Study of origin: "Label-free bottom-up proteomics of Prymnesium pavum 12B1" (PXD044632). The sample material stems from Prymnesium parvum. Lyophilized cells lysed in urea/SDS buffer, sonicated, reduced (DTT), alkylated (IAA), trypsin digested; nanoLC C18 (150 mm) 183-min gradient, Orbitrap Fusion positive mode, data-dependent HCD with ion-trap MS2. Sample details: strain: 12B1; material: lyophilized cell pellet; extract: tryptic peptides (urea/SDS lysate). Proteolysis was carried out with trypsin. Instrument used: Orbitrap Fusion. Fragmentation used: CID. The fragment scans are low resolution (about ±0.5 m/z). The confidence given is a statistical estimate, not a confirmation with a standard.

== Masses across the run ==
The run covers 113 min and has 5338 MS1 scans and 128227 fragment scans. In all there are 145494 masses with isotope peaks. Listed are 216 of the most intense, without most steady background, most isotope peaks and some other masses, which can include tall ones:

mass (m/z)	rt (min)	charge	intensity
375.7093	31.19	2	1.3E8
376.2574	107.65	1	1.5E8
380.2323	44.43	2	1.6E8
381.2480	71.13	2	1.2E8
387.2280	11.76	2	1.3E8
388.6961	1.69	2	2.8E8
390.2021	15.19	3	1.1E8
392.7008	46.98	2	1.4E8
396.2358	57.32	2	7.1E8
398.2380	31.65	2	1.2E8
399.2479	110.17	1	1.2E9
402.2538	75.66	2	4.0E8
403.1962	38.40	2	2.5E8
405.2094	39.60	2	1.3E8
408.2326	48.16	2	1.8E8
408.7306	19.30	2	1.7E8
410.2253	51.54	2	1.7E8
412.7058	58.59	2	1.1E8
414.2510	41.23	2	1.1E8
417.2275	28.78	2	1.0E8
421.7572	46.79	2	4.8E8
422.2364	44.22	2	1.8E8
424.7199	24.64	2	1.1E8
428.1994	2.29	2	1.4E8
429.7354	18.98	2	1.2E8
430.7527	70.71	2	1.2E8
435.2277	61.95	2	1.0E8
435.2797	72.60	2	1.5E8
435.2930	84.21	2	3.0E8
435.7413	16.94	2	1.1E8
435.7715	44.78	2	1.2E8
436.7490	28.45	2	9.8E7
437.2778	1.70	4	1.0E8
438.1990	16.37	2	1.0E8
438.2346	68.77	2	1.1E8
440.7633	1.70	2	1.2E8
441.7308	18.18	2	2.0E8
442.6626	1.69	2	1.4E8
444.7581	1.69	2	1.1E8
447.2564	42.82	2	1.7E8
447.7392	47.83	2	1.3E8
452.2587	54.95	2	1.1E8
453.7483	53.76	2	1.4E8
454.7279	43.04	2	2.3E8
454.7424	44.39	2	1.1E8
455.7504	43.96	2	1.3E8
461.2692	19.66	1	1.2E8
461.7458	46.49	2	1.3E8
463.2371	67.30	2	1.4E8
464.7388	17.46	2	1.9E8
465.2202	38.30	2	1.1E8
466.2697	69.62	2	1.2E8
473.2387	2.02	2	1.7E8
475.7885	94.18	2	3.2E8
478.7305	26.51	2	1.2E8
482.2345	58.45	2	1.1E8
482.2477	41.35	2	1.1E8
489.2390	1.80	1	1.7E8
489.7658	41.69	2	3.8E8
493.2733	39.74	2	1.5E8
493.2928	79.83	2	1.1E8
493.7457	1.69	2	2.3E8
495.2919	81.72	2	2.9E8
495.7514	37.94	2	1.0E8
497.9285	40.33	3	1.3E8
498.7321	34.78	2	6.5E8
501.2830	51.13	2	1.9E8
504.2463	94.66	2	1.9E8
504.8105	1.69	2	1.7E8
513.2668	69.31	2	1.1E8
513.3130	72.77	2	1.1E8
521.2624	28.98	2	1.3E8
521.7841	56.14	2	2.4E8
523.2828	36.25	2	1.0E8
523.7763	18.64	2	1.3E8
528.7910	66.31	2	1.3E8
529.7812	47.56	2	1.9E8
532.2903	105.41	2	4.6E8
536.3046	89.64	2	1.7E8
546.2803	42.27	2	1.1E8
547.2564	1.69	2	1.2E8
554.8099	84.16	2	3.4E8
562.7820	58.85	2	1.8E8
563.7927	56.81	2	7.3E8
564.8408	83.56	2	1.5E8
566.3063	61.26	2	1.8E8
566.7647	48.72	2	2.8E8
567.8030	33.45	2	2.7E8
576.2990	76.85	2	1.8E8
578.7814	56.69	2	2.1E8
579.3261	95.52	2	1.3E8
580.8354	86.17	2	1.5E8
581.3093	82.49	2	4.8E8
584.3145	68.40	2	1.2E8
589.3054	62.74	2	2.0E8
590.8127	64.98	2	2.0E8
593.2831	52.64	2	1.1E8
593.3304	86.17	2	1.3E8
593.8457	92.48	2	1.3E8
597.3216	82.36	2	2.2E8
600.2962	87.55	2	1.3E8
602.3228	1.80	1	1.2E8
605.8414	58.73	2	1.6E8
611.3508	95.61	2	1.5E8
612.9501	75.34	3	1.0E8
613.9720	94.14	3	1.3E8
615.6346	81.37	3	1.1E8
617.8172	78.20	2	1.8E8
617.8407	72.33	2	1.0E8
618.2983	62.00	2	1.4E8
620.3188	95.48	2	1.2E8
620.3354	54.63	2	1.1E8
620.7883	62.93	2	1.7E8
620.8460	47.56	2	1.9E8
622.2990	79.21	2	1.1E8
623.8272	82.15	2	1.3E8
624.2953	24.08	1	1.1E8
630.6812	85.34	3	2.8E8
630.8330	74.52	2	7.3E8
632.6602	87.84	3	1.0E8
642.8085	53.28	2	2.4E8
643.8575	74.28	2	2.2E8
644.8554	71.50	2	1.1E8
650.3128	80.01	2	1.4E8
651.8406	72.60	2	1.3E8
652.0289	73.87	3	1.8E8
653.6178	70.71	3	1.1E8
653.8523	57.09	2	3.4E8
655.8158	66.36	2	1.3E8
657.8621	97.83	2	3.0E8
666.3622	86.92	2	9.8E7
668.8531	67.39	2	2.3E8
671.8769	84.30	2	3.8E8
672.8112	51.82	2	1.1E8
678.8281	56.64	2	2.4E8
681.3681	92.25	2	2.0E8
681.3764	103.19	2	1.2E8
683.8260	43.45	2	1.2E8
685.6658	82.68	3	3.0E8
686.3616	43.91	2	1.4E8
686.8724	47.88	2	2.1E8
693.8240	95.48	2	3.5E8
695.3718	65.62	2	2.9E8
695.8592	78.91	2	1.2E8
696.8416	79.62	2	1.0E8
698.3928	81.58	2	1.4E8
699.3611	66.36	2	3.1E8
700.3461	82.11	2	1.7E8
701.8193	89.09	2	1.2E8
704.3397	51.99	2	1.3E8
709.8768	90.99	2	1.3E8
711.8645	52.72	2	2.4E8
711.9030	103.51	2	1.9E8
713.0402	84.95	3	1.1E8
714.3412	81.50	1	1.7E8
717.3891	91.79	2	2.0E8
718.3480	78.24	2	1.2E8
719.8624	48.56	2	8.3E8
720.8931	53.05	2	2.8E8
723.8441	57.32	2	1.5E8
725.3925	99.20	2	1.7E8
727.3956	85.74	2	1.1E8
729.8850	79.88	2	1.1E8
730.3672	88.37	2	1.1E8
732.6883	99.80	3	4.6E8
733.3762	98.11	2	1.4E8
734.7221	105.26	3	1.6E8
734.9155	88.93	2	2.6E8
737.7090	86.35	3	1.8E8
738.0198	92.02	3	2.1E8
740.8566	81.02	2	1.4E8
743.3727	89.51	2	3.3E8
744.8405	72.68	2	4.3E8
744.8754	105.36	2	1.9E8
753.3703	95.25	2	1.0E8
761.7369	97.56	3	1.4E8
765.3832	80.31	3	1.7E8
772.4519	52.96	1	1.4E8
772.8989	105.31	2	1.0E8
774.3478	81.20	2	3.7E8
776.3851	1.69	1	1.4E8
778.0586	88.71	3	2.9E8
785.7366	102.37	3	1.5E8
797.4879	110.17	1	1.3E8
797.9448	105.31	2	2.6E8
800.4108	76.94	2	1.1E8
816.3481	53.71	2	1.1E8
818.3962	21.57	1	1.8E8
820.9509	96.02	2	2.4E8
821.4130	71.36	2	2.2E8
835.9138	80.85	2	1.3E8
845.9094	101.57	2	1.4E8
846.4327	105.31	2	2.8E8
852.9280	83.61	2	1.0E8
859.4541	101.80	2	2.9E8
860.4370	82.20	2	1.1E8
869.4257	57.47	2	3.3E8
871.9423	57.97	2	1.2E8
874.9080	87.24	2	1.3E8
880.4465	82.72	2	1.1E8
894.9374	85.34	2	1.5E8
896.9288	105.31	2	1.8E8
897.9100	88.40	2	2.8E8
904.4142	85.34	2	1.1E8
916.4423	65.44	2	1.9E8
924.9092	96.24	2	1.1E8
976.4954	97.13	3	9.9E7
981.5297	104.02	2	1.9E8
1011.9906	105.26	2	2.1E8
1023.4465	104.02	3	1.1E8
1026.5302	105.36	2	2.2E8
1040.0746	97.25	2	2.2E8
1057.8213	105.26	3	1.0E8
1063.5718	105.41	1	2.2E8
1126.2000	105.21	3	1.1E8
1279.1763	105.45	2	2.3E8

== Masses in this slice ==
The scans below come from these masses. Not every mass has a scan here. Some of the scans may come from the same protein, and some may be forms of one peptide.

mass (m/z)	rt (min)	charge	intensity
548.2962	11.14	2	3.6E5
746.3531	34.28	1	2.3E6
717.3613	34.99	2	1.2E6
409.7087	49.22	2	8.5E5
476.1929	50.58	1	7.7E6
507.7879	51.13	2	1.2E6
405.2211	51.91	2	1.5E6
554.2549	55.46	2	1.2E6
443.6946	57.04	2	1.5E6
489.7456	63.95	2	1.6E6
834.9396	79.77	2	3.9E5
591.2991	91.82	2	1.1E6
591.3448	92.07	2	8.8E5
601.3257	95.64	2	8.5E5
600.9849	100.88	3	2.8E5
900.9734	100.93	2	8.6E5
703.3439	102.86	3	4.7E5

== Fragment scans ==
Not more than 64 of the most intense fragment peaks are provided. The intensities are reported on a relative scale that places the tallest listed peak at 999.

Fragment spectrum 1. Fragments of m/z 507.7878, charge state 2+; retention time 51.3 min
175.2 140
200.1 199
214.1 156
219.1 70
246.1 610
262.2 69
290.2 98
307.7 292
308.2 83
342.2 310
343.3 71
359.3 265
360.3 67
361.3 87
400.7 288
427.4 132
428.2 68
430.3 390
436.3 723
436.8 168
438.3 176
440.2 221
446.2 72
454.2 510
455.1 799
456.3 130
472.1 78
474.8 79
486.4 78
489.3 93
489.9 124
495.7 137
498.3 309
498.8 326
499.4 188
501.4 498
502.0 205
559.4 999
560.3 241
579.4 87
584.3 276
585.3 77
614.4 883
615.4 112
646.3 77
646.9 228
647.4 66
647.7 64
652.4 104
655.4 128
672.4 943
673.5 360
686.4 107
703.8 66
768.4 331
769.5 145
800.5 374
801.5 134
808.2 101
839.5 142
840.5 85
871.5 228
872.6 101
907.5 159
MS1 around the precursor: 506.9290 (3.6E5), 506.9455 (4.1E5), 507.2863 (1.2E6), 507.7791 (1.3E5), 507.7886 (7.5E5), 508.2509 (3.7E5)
Likeliest peptide: AAAQIEALAR isolated at M+1
Match probability: 0.99
Peak assignments: 559.4: y5, 672.4: y6, 455.1: b5, 436.3: y8^2+, 246.1: y2, 430.3: y4, 800.5: y7, 673.5: y6 isotope, 768.4: b8, 498.8: precursor-18^2+, 342.2: b4, 584.3: b6, 359.3: y3, 560.3: y5 isotope, 871.5: y8, 438.3: b5-17, 214.1: b3, 769.5: b8 isotope, 839.5: b9, 175.2: y1, 801.5: y7 isotope, 456.3: b5 isotope, 655.4: b7, 872.6: y8 isotope, 840.5: b9 isotope, 472.1: y9^2+, 585.3: b6 isotope, 360.3: y3 isotope

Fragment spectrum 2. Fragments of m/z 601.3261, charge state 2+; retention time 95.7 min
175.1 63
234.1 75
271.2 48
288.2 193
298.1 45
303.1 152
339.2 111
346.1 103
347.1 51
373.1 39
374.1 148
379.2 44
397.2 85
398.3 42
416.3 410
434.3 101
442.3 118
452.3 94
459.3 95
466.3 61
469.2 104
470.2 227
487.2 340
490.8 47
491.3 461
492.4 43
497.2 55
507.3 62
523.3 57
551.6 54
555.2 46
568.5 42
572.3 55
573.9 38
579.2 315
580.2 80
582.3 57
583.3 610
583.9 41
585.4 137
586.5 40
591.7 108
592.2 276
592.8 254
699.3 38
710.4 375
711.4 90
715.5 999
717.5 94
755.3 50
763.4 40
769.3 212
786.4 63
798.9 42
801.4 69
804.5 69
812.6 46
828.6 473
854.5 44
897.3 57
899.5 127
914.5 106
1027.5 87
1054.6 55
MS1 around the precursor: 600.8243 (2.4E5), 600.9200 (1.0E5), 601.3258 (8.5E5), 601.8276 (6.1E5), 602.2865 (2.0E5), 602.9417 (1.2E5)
Likeliest peptide: MGNALLWQLR
Match probability: 0.99
Peak assignments: 715.5: y5, 583.3: b6-17, 828.6: y6, 416.3: y3, 487.2: b5, 592.2: precursor-18^2+, 470.2: b5-17, 769.3: b7-17, 288.2: y2, 303.1: b3, 374.1: b4, 899.5: y7, 914.5: b8, 469.2: b5-18, 346.1: a4, 459.3: a5, 1027.5: b9, 786.4: b7, 175.1: y1, 507.3: y8^2+, 582.3: b6-18, 271.2: y2-17

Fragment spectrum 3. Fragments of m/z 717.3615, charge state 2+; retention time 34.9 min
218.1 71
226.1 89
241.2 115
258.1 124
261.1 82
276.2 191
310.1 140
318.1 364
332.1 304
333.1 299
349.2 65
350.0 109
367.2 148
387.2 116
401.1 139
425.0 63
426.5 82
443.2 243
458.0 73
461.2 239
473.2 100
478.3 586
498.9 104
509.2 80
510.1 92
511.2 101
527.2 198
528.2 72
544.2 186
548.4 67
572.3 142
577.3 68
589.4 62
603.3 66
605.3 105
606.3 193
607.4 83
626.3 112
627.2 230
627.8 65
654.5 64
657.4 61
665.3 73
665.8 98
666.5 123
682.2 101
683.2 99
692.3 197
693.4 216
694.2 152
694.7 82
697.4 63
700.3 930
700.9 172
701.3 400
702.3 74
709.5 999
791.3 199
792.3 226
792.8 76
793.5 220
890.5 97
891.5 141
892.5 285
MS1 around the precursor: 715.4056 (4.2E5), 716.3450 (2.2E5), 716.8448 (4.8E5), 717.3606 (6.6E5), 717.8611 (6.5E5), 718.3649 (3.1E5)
Likeliest peptide: QSQSLVVSGESGAGK
Match probability: 0.90
Peak assignments: 332.1: y4, 791.3: y9, 527.2: b5-17, 692.3: y8, 544.2: b5, 258.1: y3-17, 626.3: b6-17, 605.3: y7, 890.5: y10, 528.2: b5-17 isotope, 548.4: y6

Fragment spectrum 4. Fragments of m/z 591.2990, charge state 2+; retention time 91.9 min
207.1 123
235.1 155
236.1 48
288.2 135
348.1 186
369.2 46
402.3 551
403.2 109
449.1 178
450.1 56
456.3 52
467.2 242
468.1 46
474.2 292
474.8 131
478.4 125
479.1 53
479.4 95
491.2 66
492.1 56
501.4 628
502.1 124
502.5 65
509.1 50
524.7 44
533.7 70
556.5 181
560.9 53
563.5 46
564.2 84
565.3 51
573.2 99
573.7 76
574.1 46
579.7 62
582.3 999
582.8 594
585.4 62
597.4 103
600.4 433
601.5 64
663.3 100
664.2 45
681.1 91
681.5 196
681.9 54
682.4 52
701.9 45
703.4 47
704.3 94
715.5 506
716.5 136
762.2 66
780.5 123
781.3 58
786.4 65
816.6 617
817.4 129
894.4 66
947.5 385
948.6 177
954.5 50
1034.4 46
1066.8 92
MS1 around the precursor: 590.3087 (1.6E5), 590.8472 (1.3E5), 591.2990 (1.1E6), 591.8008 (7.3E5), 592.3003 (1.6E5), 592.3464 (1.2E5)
Likeliest peptide: FSMTDVVNIR
Match probability: 0.99
Peak assignments: 501.4: y4, 816.6: y7, 402.3: y3, 715.5: y6, 600.4: y5, 947.5: y8, 474.2: y8^2+, 467.2: b4, 681.5: b6, 348.1: b3-18, 449.1: b4-18, 948.6: y8 isotope, 235.1: b2, 716.5: y6 isotope, 288.2: y2, 817.4: y7 isotope, 207.1: a2, 780.5: b7, 403.2: y3 isotope, 663.3: b6-18, 564.2: b5-18, 894.4: b8, 601.5: y5 isotope, 781.3: b7 isotope, 450.1: b4-18 isotope, 468.1: b4 isotope, 664.2: b6-18 isotope

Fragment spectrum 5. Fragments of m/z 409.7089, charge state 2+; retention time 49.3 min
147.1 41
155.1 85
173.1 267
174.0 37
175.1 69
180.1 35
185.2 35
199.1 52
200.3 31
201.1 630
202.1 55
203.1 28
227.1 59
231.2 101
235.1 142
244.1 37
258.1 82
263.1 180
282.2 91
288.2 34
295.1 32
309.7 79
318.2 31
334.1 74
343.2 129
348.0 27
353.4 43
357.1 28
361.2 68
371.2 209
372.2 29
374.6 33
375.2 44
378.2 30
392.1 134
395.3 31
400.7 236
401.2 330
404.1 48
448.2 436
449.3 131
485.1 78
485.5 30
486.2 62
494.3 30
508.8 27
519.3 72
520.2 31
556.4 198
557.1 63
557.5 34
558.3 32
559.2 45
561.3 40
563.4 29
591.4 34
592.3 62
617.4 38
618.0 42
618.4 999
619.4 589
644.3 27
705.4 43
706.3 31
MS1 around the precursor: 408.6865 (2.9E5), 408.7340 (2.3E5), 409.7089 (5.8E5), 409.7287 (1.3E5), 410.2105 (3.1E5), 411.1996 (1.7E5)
Likeliest peptide: AEGISWR
Match probability: 0.99
Peak assignments: 618.4: y5, 201.1: b2, 448.2: y3, 173.1: a2, 400.7: precursor-18^2+, 371.2: b4, 449.3: y3 isotope, 343.2: y2-18, 258.1: b3, 175.1: y1, 361.2: y2, 561.3: y4, 372.2: b4 isotope, 644.3: b6

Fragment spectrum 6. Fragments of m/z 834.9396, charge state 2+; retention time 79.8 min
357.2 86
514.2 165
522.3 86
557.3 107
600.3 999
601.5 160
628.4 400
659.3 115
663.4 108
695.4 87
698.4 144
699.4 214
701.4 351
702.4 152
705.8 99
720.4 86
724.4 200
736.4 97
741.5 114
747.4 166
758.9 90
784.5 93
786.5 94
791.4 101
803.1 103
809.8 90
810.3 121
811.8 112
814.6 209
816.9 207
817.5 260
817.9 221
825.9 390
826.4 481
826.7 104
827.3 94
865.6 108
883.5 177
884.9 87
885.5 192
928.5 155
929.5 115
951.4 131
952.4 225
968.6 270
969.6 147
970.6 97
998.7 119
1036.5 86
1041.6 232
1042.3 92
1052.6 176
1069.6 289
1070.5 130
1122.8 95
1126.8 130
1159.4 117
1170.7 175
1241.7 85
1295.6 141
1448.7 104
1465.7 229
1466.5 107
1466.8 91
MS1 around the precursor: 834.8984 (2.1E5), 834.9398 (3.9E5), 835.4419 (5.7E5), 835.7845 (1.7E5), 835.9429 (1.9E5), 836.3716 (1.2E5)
Likeliest peptide: AIENAELNLTPEAVGK
Match probability: 0.99
Peak assignments: 600.3: y6, 826.4: precursor-18^2+, 628.4: b6, 701.4: y7, 1069.6: b10, 968.6: b9, 1041.6: y10, 1465.7: b14, 814.6: y8, 724.4: b7-17, 1052.6: b10-17, 1170.7: y11, 601.5: y6 isotope, 928.5: y9, 702.4: y7 isotope, 969.6: b9 isotope, 1295.6: b12, 1070.5: b10 isotope, 929.5: y9 isotope, 741.5: b7, 1448.7: b14-17, 1241.7: y12

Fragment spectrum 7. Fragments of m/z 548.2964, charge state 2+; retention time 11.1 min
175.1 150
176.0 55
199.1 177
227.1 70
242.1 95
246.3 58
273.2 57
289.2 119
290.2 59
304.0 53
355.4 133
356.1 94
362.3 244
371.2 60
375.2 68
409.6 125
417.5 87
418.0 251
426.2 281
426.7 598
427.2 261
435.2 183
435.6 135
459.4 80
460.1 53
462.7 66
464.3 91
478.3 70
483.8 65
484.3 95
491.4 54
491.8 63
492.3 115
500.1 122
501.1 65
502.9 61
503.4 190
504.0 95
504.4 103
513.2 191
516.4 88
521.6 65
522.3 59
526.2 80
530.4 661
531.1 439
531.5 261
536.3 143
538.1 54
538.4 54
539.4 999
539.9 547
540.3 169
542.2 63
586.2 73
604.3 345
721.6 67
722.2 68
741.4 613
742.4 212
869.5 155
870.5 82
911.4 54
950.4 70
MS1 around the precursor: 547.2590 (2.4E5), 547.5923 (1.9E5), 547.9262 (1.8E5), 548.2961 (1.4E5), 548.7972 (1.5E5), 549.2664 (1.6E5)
Likeliest peptide: LLQHTQAER
Match probability: 0.99
Peak assignments: 539.4: precursor-18^2+, 741.4: y6, 604.3: y5, 742.4: y6 isotope, 435.2: y7^2+, 199.1: a2, 869.5: y7, 175.1: y1, 355.4: b3, 492.3: b4, 464.3: a4, 870.5: y7 isotope, 227.1: b2, 375.2: y3, 491.8: y8^2+, 371.2: y6^2+, 304.0: y2

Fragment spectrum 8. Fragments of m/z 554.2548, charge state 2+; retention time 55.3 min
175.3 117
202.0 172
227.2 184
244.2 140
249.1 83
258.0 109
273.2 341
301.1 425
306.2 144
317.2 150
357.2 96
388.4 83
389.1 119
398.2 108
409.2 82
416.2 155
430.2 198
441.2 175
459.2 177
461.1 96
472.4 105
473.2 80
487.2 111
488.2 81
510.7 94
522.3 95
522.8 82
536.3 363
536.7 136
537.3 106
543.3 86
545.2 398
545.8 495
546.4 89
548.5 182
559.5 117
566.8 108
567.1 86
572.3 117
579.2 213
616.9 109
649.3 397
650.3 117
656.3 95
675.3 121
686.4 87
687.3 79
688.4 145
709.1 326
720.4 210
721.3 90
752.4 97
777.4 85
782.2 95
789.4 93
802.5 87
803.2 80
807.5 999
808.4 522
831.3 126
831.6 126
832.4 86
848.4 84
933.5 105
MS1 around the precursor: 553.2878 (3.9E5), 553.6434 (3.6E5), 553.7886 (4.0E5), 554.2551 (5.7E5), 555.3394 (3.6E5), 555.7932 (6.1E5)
Likeliest peptide: SGGVSALDDMR
Match probability: 0.99
Peak assignments: 807.5: y7, 808.4: y7 isotope, 301.1: b4, 545.2: precursor-18^2+, 649.3: y5, 536.3: y4, 273.2: a4, 720.4: y6, 459.2: b6, 441.2: b6-18, 202.0: b3, 306.2: y2, 572.3: b7, 650.3: y5 isotope, 175.3: y1, 933.5: b10, 510.7: y10^2+, 789.4: y7-18, 721.3: y6 isotope, 802.5: b9

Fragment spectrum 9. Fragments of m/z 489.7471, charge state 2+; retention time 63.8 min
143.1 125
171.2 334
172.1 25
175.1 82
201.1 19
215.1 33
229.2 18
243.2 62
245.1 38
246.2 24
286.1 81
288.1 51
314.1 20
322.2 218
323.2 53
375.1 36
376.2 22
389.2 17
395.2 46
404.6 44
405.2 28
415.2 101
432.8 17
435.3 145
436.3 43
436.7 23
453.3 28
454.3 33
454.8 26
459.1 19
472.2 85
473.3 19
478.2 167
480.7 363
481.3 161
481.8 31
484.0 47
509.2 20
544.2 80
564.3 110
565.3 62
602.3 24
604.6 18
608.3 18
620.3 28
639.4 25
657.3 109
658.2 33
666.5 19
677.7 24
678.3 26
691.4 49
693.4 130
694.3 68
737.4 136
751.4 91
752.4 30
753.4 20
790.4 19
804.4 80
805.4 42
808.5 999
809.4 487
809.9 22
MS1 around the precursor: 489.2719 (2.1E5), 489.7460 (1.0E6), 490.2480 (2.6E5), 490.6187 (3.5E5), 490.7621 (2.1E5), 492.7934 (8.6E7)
Likeliest peptide: AVDEELFR
Match probability: 0.95
Peak assignments: 808.5: y6, 809.4: y6 isotope, 480.7: precursor-18^2+, 171.2: b2, 322.2: y2, 435.3: y3, 693.4: y5, 143.1: a2, 564.3: y4, 657.3: b6, 415.2: b4, 175.1: y1, 286.1: b3, 804.4: b7, 544.2: b5, 694.3: y5 isotope, 436.3: y3 isotope, 805.4: b7 isotope, 454.3: y7^2+, 658.2: b6 isotope, 639.4: b6-18, 790.4: y6-18

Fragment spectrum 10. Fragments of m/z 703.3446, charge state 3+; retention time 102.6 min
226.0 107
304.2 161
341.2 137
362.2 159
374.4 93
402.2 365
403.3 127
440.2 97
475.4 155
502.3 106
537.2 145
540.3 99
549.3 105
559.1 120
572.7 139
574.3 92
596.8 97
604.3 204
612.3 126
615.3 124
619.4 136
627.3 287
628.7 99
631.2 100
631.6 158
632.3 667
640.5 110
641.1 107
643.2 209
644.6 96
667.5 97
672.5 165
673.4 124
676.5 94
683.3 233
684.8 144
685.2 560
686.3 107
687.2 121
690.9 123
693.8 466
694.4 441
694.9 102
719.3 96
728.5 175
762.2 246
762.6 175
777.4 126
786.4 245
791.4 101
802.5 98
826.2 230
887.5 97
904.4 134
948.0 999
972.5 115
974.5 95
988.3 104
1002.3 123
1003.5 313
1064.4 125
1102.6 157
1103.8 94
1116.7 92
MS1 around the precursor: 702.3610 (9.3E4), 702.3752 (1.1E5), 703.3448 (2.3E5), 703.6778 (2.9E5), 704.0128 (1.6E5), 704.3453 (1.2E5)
Likeliest peptide: unidentified

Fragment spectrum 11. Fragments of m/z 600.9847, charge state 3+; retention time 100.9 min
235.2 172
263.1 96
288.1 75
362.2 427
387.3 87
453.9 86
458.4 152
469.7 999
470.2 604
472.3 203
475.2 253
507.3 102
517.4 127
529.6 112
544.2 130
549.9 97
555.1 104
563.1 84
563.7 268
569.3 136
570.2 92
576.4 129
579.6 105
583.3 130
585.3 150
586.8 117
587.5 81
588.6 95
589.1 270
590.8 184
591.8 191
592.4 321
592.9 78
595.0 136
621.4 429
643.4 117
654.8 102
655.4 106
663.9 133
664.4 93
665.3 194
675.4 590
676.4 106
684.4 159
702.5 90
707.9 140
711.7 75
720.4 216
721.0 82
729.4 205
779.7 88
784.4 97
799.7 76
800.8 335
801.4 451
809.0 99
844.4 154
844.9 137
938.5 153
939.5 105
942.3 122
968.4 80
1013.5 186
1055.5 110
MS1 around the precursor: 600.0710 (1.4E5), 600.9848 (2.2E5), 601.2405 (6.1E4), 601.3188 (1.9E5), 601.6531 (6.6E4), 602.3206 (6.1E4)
Likeliest peptide: AITWPDNSGAISLISQK
Match probability: 0.99
Peak assignments: 675.4: y6, 362.2: y3, 563.7: b11^2+, 475.2: y4, 720.4: b14^2+, 665.3: y13^2+, 1013.5: b10, 684.4: b6, 569.3: b5, 595.0: precursor-18^3+, 663.9: b13^2+, 942.3: b9, 676.4: y6 isotope, 507.3: b10^2+, 809.0: y15^2+, 799.7: y15-18^2+

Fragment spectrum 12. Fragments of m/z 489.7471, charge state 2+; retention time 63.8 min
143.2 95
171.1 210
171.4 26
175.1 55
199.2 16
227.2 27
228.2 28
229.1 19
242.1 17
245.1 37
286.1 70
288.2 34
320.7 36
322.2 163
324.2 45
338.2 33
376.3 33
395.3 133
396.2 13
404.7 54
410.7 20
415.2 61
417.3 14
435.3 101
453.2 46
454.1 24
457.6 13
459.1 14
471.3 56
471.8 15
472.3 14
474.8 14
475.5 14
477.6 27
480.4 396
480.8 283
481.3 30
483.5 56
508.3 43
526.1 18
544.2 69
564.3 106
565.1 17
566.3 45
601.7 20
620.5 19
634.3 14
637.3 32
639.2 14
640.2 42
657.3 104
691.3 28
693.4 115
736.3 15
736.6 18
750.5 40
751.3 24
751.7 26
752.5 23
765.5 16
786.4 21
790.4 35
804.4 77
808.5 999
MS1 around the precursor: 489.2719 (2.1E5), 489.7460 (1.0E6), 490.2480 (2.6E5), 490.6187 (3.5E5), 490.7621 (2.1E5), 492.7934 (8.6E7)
Same precursor as scan 9 and at about the same time. Shared peaks include scan 9's b6, b7, y1, y2, y3, y4, y5 and y6.
Likeliest peptide: AVDEELFR
Match probability: 0.95
Peak assignments: 808.5: y6, 480.4: precursor-18^2+, 171.1: b2, 322.2: y2, 693.4: y5, 564.3: y4, 657.3: b6, 435.3: y3, 143.2: a2, 804.4: b7, 286.1: b3, 544.2: b5, 415.2: b4, 175.1: y1, 404.7: y6^2+, 790.4: y6-18, 786.4: b7-18, 565.1: y4 isotope

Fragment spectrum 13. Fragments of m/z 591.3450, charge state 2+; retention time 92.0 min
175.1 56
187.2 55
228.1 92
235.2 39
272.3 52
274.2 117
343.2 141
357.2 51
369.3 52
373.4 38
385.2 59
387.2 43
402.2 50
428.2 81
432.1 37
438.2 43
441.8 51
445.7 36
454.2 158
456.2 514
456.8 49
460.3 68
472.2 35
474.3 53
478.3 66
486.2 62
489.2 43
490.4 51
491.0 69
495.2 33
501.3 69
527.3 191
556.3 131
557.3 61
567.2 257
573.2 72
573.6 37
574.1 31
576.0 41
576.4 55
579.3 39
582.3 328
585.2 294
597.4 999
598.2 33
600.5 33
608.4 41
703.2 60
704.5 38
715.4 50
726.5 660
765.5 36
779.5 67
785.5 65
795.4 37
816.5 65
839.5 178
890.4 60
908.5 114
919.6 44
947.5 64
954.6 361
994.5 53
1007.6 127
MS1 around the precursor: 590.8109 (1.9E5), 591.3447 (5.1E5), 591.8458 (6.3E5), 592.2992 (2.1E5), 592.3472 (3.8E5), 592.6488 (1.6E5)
Likeliest peptide: GAVDLEPLLVR
Match probability: 0.99
Peak assignments: 597.4: y5, 726.5: y6, 456.2: b5, 954.6: y8, 582.3: precursor-18^2+, 585.2: b6, 567.2: b6-18, 527.3: y9^2+, 839.5: y7, 343.2: b4, 1007.6: b10, 274.2: y2, 908.5: b9, 228.1: b3, 428.2: a5, 890.4: b9-18, 175.1: y1, 369.3: y3-18, 387.2: y3, 438.2: b5-18, 579.3: y5-18, 795.4: b8

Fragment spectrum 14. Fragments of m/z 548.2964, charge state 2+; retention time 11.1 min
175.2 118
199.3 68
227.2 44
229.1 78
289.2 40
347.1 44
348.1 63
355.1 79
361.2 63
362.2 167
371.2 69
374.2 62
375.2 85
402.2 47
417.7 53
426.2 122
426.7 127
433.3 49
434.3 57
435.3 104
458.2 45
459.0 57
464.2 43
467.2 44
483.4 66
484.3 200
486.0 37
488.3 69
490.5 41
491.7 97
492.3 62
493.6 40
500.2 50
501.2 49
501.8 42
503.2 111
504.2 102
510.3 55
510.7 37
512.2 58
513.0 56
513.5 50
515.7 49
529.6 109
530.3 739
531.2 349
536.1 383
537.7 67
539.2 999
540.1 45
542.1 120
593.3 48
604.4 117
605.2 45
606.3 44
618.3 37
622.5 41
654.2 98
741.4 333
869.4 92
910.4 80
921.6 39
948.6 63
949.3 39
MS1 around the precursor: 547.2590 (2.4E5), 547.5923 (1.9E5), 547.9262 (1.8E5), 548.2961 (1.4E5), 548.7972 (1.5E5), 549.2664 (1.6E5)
The same precursor as scan 7 and at about the same time. Recurring here: scan 7's b4, y1, y3, y5, y6, y7, y7^2+ and y8^2+.
Likeliest peptide: LLQHTQAER
Match probability: 0.99
Peak assignments: 539.2: precursor-18^2+, 741.4: y6, 362.2: y6-18^2+, 426.2: y7-18^2+, 175.2: y1, 604.4: y5, 503.2: y4, 435.3: y7^2+, 491.7: y8^2+, 869.4: y7, 375.2: y3, 199.3: a2, 492.3: b4, 593.3: b5, 227.2: b2, 921.6: b8

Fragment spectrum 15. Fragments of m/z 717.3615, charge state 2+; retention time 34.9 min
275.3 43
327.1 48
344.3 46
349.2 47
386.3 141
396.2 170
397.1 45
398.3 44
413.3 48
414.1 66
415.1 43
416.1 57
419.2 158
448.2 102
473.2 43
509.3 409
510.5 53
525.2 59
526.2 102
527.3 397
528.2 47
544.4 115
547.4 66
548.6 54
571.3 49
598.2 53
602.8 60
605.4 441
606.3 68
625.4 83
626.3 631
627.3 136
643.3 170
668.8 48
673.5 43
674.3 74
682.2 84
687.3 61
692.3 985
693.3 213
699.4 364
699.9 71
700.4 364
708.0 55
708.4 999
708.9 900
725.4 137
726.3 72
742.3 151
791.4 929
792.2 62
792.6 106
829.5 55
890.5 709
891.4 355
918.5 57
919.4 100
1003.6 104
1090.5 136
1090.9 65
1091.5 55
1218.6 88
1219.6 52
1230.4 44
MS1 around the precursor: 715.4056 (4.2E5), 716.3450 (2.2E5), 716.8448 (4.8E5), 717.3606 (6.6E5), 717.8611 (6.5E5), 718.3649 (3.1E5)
The same precursor as scan 3 and at about the same time. The peaks in common include scan 3's b5, y7, y8, y9 and y10.
Likeliest peptide: QSQSLVVSGESGAGK
Match probability: 0.99
Peak assignments: 708.4: precursor-18^2+, 692.3: y8, 791.4: y9, 890.5: y10, 626.3: b6-17, 605.4: y7, 527.3: b5-17, 891.4: y10 isotope, 693.3: y8 isotope, 396.2: y9^2+, 643.3: b6, 419.2: y5, 742.3: b7, 725.4: b7-17, 627.3: b6-17 isotope, 1090.5: y12, 544.4: b5, 1003.6: y11, 526.2: b5-18, 1218.6: y13, 625.4: b6-18, 674.3: y8-18, 726.3: b7-17 isotope, 606.3: y7 isotope, 414.1: b4-17, 829.5: b8, 1219.6: y13 isotope, 327.1: b3-17, 413.3: b4-18, 528.2: b5-17 isotope, 344.3: b3, 275.3: y3

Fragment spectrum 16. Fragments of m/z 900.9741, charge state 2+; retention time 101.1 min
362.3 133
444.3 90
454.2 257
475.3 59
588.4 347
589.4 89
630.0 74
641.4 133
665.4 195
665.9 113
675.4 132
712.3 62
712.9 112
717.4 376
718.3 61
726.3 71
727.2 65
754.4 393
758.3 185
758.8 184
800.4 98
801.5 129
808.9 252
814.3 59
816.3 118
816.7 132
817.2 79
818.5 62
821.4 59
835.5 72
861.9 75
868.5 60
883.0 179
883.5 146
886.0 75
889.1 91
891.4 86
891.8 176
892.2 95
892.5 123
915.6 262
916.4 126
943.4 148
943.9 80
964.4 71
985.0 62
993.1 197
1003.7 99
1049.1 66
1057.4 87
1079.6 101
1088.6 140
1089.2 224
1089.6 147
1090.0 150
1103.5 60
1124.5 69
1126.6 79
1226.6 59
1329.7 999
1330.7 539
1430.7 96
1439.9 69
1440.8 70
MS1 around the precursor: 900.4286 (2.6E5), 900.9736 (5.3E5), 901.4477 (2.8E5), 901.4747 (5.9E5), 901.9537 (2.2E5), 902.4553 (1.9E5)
The same neutral mass as scan 11, at another charge and at about the same time. The peaks in common include scan 11's y3, y4, y6, y13^2+ and y15^2+.
Likeliest peptide: AITWPDNSGAISLISQK
Match probability: 0.99
Peak assignments: 1329.7: y13, 1330.7: y13 isotope, 588.4: y5, 454.2: b4-18, 808.9: y15^2+, 665.4: y13^2+, 758.3: y14^2+, 891.8: precursor-18^2+, 362.3: y3, 675.4: y6, 1003.7: y10, 444.3: a4, 589.4: y5 isotope, 1126.6: b11, 1440.8: b14 isotope, 1439.9: b14, 868.5: b8-17, 475.3: y4

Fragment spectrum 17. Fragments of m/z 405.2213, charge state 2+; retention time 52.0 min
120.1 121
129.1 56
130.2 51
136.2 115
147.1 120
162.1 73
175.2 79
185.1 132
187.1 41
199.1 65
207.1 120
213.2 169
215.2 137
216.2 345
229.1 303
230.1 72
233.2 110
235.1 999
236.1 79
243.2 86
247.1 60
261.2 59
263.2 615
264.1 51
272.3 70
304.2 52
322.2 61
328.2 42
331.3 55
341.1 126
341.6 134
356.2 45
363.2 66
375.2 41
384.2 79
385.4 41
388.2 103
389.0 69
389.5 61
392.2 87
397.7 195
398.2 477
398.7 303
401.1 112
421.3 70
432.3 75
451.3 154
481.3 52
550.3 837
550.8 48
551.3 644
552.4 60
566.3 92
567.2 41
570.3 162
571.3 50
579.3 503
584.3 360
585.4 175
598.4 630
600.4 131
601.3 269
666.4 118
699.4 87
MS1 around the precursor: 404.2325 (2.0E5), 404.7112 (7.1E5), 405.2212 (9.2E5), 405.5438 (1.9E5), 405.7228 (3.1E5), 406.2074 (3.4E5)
Likeliest peptide: none found

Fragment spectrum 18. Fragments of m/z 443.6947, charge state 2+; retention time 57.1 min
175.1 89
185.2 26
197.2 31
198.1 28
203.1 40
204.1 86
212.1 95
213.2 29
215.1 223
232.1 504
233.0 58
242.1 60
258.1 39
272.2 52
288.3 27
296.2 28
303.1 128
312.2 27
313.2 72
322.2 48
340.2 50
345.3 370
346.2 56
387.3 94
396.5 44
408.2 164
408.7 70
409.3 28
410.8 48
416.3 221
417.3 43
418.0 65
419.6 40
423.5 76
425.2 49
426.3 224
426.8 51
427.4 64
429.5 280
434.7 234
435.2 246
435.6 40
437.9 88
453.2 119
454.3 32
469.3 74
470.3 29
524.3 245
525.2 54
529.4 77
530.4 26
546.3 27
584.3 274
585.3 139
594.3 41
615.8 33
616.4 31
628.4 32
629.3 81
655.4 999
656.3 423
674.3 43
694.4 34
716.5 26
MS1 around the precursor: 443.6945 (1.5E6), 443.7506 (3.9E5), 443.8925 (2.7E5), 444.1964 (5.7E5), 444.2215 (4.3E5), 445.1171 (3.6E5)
Likeliest peptide: AC(+57.02)ADFFR
Match probability: 0.99
Peak assignments: 655.4: y5, 232.1: b2, 656.3: y5 isotope, 584.3: y4, 434.7: precursor-18^2+, 215.1: b2-17, 408.2: y6^2+, 585.3: y4 isotope, 303.1: b3, 175.1: y1, 204.1: a2, 469.3: y3, 322.2: y2, 470.3: y3 isotope

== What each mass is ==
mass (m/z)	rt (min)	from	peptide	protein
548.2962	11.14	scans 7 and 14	LLQHTQAER	Myosin motor domain-containing protein (A0AB34IVI2)
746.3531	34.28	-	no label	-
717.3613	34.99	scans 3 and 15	QSQSLVVSGESGAGK	Myosin motor domain-containing protein (A0AB34IVI2)
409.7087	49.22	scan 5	AEGISWR	Myosin motor domain-containing protein (A0AB34IVI2)
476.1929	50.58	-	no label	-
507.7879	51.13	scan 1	AAAQIEALAR isolated at M+1	Myosin motor domain-containing protein (A0AB34IVI2)
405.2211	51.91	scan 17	no label	-
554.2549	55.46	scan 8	SGGVSALDDMR	Myosin motor domain-containing protein (A0AB34IVI2)
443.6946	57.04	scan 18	AC(+57.02)ADFFR	FAD-binding domain-containing protein (A0AB34JWZ8)
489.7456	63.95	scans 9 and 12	AVDEELFR	FAD-binding domain-containing protein (A0AB34JWZ8)
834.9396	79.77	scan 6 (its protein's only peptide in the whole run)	AIENAELNLTPEAVGK	Ribosome recycling factor domain-containing protein (A0AB34JGZ8) (rests on one peptide)
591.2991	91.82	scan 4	FSMTDVVNIR	FAD-binding domain-containing protein (A0AB34JWZ8)
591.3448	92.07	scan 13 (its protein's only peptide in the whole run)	GAVDLEPLLVR	Uncharacterized protein (A0AB34KB21) (rests on one peptide)
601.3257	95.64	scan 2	MGNALLWQLR	Myosin motor domain-containing protein (A0AB34IVI2)
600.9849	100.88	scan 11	AITWPDNSGAISLISQK	Myosin motor domain-containing protein (A0AB34IVI2)
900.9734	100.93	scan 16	AITWPDNSGAISLISQK	Myosin motor domain-containing protein (A0AB34IVI2)
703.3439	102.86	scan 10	no label	-

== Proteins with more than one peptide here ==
- Scans 1, 2, 3, 5, 7, 8, 11, 14, 15 and 16: 7 peptides of Myosin motor domain-containing protein (AB1Y20_007233, A0AB34IVI2). These scans cover residues 346-360, 720-743, 1050-1060, 1093-1102, 1153-1161 and 1183-1192 of its 1535 residues.
- Scans 4, 9, 12 and 18: 3 peptides of FAD-binding domain-containing protein (AB1Y20_020222, A0AB34JWZ8). These scans cover residues 95-102, 128-137 and 156-162 of its 307 residues.